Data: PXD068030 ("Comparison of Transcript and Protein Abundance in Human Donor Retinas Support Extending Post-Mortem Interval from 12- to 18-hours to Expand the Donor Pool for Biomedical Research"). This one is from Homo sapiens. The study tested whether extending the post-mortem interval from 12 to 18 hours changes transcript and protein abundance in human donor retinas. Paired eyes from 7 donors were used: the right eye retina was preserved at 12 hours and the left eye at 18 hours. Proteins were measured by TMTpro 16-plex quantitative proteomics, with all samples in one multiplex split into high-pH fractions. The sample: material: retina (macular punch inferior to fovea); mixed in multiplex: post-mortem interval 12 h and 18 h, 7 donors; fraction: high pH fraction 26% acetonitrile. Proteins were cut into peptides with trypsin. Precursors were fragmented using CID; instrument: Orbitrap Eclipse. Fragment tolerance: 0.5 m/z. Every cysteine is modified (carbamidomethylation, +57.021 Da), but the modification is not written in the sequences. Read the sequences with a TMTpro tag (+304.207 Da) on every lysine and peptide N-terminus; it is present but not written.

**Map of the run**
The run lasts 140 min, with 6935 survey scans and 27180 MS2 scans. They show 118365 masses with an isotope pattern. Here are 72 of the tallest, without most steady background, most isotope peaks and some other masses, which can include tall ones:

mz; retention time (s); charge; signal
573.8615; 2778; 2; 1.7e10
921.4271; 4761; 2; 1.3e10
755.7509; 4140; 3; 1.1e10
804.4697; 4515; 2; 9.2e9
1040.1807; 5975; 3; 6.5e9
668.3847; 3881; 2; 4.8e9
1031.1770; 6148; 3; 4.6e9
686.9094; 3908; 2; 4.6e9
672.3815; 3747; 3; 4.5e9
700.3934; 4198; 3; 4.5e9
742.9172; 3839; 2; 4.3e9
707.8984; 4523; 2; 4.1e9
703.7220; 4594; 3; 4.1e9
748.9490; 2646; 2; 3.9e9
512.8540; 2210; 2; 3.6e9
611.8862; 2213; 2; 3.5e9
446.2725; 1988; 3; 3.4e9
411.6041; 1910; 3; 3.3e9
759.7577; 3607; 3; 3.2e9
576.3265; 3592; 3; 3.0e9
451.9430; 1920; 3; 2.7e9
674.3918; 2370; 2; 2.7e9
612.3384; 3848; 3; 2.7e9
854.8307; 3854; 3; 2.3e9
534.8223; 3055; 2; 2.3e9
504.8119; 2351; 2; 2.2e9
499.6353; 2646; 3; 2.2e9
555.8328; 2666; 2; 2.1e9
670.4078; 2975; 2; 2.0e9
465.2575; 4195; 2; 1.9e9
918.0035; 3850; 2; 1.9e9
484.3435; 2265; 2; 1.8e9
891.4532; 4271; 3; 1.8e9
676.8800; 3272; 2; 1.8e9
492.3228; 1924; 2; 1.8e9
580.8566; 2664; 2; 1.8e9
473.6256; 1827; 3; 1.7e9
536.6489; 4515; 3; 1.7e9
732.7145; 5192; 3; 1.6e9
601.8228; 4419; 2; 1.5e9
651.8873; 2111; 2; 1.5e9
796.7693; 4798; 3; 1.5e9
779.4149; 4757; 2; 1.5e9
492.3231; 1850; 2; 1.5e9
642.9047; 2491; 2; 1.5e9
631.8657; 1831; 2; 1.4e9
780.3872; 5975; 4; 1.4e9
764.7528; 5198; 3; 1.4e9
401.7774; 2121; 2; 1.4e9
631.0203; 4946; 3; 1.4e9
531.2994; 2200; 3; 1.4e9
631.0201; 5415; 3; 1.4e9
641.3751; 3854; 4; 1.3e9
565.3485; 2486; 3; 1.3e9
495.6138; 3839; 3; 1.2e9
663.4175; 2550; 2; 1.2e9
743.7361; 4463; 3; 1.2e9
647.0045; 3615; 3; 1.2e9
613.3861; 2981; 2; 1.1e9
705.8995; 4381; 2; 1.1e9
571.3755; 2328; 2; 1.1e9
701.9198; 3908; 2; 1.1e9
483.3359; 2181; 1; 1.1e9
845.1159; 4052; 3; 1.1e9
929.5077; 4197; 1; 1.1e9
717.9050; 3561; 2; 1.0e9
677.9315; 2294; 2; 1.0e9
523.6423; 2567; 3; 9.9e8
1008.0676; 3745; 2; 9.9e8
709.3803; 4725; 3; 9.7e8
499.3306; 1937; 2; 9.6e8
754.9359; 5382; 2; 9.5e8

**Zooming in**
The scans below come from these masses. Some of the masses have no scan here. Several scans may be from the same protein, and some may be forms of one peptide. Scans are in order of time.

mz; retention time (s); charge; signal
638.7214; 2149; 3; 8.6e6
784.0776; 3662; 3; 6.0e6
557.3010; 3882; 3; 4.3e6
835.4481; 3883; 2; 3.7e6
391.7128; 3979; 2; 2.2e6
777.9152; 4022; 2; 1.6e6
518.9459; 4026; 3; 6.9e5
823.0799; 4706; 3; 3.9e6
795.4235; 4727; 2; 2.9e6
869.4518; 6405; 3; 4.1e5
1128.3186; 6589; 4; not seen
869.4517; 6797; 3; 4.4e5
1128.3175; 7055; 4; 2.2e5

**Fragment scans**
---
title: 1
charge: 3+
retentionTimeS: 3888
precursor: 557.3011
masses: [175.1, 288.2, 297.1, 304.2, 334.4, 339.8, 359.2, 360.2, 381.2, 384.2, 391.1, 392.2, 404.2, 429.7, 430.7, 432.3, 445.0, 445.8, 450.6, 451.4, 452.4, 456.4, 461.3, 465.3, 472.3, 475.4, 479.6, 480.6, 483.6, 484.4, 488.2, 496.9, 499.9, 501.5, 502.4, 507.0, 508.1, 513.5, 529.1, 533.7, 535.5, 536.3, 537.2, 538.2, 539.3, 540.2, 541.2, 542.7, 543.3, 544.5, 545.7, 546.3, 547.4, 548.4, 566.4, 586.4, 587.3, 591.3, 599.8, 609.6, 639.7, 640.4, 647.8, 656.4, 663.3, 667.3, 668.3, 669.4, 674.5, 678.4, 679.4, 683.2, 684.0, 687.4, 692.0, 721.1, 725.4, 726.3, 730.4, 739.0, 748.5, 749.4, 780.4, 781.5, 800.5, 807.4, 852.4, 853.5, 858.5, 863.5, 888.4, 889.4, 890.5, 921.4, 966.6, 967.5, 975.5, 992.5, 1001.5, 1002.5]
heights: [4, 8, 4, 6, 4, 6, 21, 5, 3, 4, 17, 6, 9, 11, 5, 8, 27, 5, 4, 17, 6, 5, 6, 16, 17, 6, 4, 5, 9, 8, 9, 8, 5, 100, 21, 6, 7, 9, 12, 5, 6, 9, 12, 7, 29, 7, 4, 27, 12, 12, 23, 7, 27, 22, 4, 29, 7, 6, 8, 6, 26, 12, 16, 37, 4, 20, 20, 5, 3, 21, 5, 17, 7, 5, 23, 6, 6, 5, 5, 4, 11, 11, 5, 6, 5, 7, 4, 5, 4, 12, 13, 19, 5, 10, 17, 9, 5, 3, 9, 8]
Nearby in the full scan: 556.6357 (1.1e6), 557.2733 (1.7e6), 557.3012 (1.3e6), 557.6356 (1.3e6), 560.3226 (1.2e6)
ID: EIMENYNIALR
Estimated confidence: fairly confident
Identified fragments: 656.4 (b8^2+), 586.4 (y5), 542.7 (b6^2+), 547.4 (b2), 692.0 (b9^2+), 359.2 (y3), 678.4 (b3), 472.3 (y4), 863.5 (y7), 749.4 (y6), 748.5 (b10^2+), 921.4 (b5), 496.9 (y8^2+), 288.2 (y2), 432.3 (y7^2+), 599.8 (b7^2+), 807.4 (b4), 587.3 (y5 isotope), 461.3 (b5^2+), 360.2 (y3 isotope), 679.4 (b3 isotope), 175.1 (y1), 992.5 (y8)

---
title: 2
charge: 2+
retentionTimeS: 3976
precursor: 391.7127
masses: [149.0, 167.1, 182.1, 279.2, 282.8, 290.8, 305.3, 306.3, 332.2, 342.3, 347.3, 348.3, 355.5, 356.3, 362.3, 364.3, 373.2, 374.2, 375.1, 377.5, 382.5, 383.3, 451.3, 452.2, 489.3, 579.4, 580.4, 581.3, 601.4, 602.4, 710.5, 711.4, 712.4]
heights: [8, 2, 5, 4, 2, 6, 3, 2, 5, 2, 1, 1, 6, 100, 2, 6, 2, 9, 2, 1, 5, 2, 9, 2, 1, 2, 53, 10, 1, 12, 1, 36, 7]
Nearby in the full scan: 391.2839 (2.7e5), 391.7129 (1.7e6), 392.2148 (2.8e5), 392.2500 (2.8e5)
ID: unknown

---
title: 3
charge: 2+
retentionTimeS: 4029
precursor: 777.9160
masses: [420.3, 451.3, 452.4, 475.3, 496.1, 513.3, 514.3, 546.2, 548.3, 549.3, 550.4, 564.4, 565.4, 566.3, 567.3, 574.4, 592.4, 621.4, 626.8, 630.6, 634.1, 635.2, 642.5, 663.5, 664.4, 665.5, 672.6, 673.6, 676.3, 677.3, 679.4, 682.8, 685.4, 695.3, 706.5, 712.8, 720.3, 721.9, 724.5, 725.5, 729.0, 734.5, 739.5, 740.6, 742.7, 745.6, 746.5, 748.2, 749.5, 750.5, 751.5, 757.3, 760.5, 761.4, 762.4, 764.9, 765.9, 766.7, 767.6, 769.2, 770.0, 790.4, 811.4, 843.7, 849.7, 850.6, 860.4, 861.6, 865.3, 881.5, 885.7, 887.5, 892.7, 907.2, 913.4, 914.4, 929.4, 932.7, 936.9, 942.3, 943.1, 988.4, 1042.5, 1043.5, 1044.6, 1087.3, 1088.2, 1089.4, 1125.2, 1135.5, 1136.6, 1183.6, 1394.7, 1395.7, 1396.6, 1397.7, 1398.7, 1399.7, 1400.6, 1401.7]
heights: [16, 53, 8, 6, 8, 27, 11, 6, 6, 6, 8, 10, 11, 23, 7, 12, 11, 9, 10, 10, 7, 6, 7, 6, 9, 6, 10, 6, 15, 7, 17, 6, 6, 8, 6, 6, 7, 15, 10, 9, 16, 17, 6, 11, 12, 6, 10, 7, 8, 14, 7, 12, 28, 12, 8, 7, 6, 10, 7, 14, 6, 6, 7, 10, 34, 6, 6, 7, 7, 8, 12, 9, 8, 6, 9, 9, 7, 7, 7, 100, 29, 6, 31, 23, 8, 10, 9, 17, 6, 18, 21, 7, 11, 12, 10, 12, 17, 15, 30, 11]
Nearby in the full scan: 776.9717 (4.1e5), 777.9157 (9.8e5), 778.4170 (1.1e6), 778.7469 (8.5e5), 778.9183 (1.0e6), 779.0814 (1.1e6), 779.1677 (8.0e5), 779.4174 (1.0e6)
ID: DFGAAFEPLQR
Estimated confidence: fairly confident
Identified fragments: 1042.5 (b7), 513.3 (y4), 1043.5 (b7 isotope), 1135.5 (y10), 420.3 (b1), 769.2 (prec-H2O^2+), 514.3 (y4 isotope), 913.4 (b6), 695.3 (b4), 642.5 (y5), 860.4 (y7), 988.4 (y9)

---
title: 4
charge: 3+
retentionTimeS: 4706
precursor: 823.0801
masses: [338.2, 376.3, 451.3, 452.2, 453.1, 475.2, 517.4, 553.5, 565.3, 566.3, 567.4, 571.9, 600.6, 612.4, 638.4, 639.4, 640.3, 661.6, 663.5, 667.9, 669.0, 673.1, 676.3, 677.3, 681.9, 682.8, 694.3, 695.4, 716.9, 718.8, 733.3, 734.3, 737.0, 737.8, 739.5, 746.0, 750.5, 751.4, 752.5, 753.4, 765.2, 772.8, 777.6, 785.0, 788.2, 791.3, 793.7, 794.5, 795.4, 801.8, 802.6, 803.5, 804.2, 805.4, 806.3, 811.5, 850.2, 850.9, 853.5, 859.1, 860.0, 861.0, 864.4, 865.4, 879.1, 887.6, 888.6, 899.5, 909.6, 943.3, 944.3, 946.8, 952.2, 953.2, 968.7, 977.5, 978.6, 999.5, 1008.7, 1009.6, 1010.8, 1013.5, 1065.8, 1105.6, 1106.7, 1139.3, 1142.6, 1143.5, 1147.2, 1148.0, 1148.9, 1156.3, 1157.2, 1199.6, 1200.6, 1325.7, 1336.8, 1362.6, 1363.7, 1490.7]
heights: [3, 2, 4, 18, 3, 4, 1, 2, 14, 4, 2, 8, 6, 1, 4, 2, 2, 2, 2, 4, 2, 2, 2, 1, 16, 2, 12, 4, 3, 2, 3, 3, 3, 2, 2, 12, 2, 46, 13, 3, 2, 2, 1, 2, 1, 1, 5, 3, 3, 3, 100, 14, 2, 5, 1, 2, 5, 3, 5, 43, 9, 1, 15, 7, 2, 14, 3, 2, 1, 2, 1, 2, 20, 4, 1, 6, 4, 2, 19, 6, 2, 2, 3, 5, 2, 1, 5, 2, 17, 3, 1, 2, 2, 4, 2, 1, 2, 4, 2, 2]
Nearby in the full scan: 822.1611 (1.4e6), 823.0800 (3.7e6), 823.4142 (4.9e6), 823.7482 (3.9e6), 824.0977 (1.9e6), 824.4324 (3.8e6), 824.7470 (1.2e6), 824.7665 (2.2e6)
ID: AVYTCNEGYQLLGEINYR
Estimated confidence: confident
Identified fragments: 802.6 (b11^2+), 751.4 (y6), 859.1 (b12^2+), 952.2 (b14^2+), 1008.7 (b15^2+), 452.2 (y3), 1147.2 (b17^2+), 681.9 (b9^2+), 864.4 (y7), 887.6 (b13^2+), 565.3 (y4), 752.5 (y6 isotope), 694.3 (y5), 746.0 (b10^2+), 865.4 (y7 isotope), 977.5 (y8), 1142.6 (b7), 1105.6 (y9), 638.4 (b3), 566.3 (y4 isotope), 475.2 (b2), 978.6 (y8 isotope), 695.4 (y5 isotope), 1362.6 (b9), 1199.6 (b8), 734.3 (y6-NH3), 453.1 (y3 isotope), 338.2 (y2), 733.3 (y6-H2O), 899.5 (b5), 1363.7 (b9 isotope), 663.5 (y11^2+), 1106.7 (y9 isotope), 739.5 (b4), 1013.5 (b6), 1490.7 (b10), 1200.6 (b8 isotope), 1143.5 (b7 isotope), 639.4 (b3 isotope), 1325.7 (y11)

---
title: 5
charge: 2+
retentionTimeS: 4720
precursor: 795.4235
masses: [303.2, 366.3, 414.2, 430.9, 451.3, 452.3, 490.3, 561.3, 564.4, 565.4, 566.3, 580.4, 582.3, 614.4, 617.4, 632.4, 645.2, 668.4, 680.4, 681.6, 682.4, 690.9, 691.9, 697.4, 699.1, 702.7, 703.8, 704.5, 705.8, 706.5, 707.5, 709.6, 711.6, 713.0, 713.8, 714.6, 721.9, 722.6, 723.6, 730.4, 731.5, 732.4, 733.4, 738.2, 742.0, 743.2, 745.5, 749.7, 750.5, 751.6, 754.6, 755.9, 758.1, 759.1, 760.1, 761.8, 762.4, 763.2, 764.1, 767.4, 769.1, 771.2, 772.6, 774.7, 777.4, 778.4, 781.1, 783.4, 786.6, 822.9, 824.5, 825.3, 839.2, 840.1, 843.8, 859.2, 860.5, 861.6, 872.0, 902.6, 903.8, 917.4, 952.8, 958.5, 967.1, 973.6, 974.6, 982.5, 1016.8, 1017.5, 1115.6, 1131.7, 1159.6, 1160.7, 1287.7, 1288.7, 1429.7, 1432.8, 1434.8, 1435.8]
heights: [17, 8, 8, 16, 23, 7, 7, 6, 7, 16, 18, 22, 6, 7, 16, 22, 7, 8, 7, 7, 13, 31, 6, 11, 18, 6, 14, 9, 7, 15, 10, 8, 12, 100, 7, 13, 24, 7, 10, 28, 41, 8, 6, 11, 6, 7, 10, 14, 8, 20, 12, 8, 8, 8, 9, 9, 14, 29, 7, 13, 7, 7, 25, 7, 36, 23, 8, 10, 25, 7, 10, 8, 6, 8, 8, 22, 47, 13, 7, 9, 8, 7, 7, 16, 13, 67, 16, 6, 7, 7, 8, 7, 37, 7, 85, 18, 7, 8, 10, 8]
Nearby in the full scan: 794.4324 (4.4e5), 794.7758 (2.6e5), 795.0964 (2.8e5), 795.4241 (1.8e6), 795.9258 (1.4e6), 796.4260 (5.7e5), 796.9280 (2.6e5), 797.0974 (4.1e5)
ID: NAAAVELWQHF
Estimated confidence: confident
Identified fragments: 713.0 (b10^2+), 1287.7 (b9), 973.6 (b7), 860.5 (b6), 731.5 (b5), 1159.6 (b8), 730.4 (y5), 786.6 (prec-H2O^2+), 632.4 (b4), 1288.7 (b9 isotope), 303.2 (y2), 958.5 (y7), 617.4 (y4), 974.6 (b7 isotope), 861.6 (b6 isotope), 732.4 (b5 isotope), 414.2 (y3-NH3), 1160.7 (b8 isotope), 614.4 (b4-H2O), 490.3 (b2), 1131.7 (a8), 561.3 (b3)

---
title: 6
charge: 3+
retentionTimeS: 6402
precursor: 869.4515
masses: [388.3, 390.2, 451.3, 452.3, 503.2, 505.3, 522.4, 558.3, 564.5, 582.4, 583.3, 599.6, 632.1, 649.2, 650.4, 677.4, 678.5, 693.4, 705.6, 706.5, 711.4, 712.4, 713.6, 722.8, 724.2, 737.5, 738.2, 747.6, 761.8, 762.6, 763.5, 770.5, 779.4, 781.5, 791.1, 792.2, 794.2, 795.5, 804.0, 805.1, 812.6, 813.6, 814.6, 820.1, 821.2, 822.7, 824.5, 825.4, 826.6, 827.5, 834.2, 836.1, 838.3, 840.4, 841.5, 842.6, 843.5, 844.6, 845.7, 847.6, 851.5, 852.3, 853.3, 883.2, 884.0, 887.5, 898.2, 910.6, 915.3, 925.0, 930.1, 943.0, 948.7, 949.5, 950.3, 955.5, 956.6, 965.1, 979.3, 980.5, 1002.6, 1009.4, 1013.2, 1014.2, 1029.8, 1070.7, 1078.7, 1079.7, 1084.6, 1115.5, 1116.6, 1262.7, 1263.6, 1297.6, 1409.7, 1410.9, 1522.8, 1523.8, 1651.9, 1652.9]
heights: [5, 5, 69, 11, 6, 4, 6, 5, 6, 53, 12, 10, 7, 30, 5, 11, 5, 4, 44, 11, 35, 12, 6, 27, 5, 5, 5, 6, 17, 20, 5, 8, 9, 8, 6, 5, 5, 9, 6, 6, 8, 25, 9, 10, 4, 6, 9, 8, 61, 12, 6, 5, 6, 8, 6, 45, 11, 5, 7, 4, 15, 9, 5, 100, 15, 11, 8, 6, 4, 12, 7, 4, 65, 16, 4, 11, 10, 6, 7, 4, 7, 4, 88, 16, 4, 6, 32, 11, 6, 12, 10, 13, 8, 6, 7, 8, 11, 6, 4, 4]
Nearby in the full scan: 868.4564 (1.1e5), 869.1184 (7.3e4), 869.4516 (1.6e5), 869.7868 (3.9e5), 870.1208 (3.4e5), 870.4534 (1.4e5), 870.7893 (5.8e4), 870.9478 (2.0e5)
ID: QDEPIDLFM(ox)IEIMEMK
Estimated confidence: confident
Identified fragments: 883.2 (b12^2+), 1013.2 (b14^2+), 451.3 (y1), 948.7 (b13^2+), 826.6 (b11^2+), 582.4 (y2), 842.6 (y4), 705.6 (b9^2+), 711.4 (y3), 1078.7 (b15^2+), 761.8 (b10^2+), 851.5 (y11-H2O^2+), 1262.7 (b8), 583.3 (y2 isotope), 1115.5 (b7), 712.4 (y3 isotope), 677.4 (b3), 955.5 (y5), 452.3 (y1 isotope), 843.5 (y4 isotope), 1522.8 (b10), 887.5 (b5), 1116.6 (b7 isotope), 599.6 (y7^2+), 824.5 (y4-H2O), 1263.6 (b8 isotope), 1410.9 (b9 isotope), 1409.7 (b9), 1002.6 (b6), 1084.6 (y6), 1523.8 (b10 isotope), 678.5 (b3 isotope), 693.4 (y3-H2O), 1651.9 (b11), 1652.9 (b11 isotope)

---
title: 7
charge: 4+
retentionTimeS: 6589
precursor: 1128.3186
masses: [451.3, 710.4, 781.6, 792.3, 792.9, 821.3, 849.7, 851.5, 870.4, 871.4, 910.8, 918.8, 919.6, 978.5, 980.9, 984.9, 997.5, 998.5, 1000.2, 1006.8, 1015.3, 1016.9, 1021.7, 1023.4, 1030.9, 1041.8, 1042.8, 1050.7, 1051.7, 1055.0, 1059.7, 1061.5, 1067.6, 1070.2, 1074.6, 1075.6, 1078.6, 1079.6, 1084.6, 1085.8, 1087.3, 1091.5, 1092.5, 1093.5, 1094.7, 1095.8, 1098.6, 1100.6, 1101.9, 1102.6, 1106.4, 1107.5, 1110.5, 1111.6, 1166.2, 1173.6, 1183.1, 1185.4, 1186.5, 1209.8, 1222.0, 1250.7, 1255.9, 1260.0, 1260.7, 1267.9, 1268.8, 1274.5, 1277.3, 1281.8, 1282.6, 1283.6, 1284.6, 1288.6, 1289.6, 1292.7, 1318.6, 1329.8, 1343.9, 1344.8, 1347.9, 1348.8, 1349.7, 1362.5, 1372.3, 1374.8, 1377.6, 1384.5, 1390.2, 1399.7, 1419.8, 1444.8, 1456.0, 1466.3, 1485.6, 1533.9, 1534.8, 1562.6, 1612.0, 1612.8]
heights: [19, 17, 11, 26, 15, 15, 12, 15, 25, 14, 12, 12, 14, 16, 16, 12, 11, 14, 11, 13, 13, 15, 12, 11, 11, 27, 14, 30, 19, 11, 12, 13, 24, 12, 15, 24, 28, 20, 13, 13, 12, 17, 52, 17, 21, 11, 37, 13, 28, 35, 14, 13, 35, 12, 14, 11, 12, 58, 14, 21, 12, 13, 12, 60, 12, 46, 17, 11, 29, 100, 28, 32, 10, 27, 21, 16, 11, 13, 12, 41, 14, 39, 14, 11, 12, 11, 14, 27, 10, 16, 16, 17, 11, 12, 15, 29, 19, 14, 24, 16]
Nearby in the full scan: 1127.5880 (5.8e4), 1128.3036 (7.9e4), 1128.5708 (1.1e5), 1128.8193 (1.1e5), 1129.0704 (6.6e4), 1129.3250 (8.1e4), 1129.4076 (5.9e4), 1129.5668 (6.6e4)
ID: IQAEHSESGQLVGVDLNTGEPMVAAEVGVWDNYCVK
Estimated confidence: confident
Identified fragments: 1185.4 (b20^2+), 1092.5 (b18^2+), 1348.8 (b23^2+), 1102.6 (y6), 1533.9 (b27^2+), 1041.8 (b17^2+), 1384.5 (b24^2+), 1288.6 (y7), 870.4 (b14^2+), 1612.0 (b29^2+), 1289.6 (y7 isotope), 451.3 (y1), 710.4 (y3), 1444.8 (y9), 1419.8 (b25^2+), 1562.6 (b28^2+), 1084.6 (y6-H2O)

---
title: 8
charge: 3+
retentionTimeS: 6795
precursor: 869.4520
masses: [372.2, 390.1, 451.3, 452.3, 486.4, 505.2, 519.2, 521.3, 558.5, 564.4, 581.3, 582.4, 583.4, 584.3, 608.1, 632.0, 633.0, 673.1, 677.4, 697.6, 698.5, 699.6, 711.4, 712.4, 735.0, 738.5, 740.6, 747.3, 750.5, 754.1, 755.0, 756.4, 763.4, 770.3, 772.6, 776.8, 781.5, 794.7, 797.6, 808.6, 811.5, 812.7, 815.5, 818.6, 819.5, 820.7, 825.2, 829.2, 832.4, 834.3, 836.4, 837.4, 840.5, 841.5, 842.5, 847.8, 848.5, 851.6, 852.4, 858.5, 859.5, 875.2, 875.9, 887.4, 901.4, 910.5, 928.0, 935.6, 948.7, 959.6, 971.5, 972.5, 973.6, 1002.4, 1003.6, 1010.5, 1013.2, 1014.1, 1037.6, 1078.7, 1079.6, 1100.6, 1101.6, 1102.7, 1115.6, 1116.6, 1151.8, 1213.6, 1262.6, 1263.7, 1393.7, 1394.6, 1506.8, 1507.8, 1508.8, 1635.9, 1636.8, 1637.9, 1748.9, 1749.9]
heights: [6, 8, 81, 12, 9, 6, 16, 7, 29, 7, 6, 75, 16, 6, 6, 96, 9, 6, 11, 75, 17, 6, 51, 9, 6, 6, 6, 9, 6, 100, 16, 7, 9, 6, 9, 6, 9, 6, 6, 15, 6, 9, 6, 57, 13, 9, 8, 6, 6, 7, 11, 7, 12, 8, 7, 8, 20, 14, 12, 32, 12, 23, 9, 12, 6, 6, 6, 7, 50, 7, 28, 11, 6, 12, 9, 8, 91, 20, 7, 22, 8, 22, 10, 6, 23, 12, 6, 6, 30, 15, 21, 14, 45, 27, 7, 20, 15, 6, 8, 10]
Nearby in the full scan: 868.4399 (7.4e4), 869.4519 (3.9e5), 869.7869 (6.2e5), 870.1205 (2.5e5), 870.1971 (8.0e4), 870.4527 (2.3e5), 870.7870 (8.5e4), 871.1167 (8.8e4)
Same precursor as scan 6, but 7 min later. A modification may sit on another residue here, which would move the fragments between the two sites. Recurring here: scan 6's b6, b7, b8, b13^2+, b14^2+, y1, y2 and y3.
ID: QDEPIDLFMIEIM(ox)EMK
Estimated confidence: confident
Identified fragments: 754.1 (b10^2+), 632.0 (b8^2+), 1013.2 (b14^2+), 451.3 (y1), 582.4 (y2), 697.6 (b9^2+), 818.6 (b11^2+), 711.4 (y3), 948.7 (b13^2+), 1506.8 (b10), 858.5 (y4), 1262.6 (b8), 558.5 (b7^2+), 971.5 (y5), 1507.8 (b10 isotope), 1115.6 (b7), 875.2 (b12^2+), 1100.6 (y6), 1078.7 (b15^2+ or y15-H2O^2+), 1393.7 (b9), 1635.9 (b11), 583.4 (y2 isotope), 1636.8 (b11 isotope), 1263.7 (b8 isotope), 851.6 (y11-H2O^2+), 1394.6 (b9 isotope), 1116.6 (b7 isotope), 859.5 (y4 isotope), 1002.4 (b6), 887.4 (b5), 452.3 (y1 isotope), 840.5 (y4-H2O), 972.5 (y5 isotope), 677.4 (b3), 1101.6 (y6 isotope), 1749.9 (b12 isotope), 712.4 (y3 isotope), 486.4 (y5^2+), 1003.6 (b6 isotope), 1748.9 (b12), 756.4 (b4-H2O), 564.4 (y2-H2O), 1213.6 (y7), 673.1 (y8^2+)

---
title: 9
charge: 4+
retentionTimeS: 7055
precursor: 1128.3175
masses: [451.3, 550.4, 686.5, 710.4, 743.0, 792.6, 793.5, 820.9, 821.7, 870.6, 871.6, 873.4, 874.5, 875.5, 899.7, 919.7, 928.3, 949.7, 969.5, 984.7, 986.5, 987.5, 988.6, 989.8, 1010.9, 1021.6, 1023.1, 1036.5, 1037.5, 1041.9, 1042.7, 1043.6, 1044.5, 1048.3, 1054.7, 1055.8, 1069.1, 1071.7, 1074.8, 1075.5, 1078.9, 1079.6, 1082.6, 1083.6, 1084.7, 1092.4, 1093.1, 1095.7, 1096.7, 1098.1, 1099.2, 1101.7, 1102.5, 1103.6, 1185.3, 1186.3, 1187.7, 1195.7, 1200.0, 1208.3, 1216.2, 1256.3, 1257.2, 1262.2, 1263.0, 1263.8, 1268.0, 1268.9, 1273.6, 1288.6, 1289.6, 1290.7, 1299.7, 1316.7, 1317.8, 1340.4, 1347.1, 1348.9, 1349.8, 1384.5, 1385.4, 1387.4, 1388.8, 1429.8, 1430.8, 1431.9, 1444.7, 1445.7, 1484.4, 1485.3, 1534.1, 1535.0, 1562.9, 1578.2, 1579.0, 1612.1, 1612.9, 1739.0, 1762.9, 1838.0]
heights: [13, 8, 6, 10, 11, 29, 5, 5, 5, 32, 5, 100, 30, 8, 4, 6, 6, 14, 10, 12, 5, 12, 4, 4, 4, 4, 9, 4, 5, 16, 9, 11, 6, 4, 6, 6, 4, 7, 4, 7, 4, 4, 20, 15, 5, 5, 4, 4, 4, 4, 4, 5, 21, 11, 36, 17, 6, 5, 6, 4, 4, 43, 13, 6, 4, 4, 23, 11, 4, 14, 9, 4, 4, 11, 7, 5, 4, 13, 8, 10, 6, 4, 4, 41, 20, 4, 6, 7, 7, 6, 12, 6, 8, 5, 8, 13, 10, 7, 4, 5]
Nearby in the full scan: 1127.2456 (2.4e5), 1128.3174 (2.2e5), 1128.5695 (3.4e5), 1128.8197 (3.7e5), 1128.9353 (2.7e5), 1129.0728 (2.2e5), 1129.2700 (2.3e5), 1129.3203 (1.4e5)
The same precursor as scan 7, but 8 min later. Recurring here: scan 7's b24^2+, b27^2+, b29^2+, y1, y3, y6, y7 and y9.
ID: IQAEHSESGQLVGVDLNTGEPMVAAEVGVWDNYCVK
Estimated confidence: confident
Identified fragments: 873.4 (y4), 1185.3 (b20^2+), 870.6 (b14^2+), 874.5 (y4 isotope), 792.6 (b12^2+), 1102.5 (y6), 1082.6 (b7-NH3), 1083.6 (b7-NH3 isotope), 1288.6 (y7), 451.3 (y1), 1348.9 (b23^2+), 1612.1 (b29^2+), 1534.1 (b27^2+), 984.7 (b16^2+), 987.5 (y5), 743.0 (b11^2+), 1103.6 (y6 isotope), 710.4 (y3), 969.5 (y5-H2O), 1384.5 (b24^2+), 1023.1 (y15^2+), 1289.6 (y7 isotope), 550.4 (y2), 1445.7 (y9 isotope), 1484.4 (b26^2+), 1444.7 (y9), 988.6 (y5 isotope)

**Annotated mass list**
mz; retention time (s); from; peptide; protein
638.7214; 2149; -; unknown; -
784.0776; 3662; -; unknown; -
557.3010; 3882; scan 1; EIMENYNIALR; CFH (or a close relative)
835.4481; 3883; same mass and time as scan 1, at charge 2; EIMENYNIALR; CFH (or a close relative)
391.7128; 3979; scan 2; unknown; -
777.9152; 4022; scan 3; DFGAAFEPLQR; SYNE3
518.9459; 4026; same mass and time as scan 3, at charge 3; DFGAAFEPLQR; SYNE3
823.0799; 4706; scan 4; AVYTCNEGYQLLGEINYR; CFH
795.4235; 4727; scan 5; NAAAVELWQHF; SYNE3
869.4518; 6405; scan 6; QDEPIDLFM(ox)IEIMEMK; CCT6A
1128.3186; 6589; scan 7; IQAEHSESGQLVGVDLNTGEPMVAAEVGVWDNYCVK; CCT6A
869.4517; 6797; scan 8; QDEPIDLFMIEIM(ox)EMK; CCT6A
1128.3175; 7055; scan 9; IQAEHSESGQLVGVDLNTGEPMVAAEVGVWDNYCVK; CCT6A

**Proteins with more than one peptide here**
- Scans 1 and 4: 2 peptides of Complement factor H (CFH, P08603). These scans cover residues 110-127 and 1172-1182 of its 1231 residues. 1 of the peptides could also come from a close relative.
- Scans 3 and 5: 2 peptides of Nesprin-3 (SYNE3, Q6ZMZ3). These scans cover residues 435-445 and 552-562 of its 975 residues.
- Scans 6, 7, 8 and 9: 2 peptides of T-complex protein 1 subunit zeta (CCT6A, P40227). These scans cover residues 182-197 and 466-501 of its 531 residues.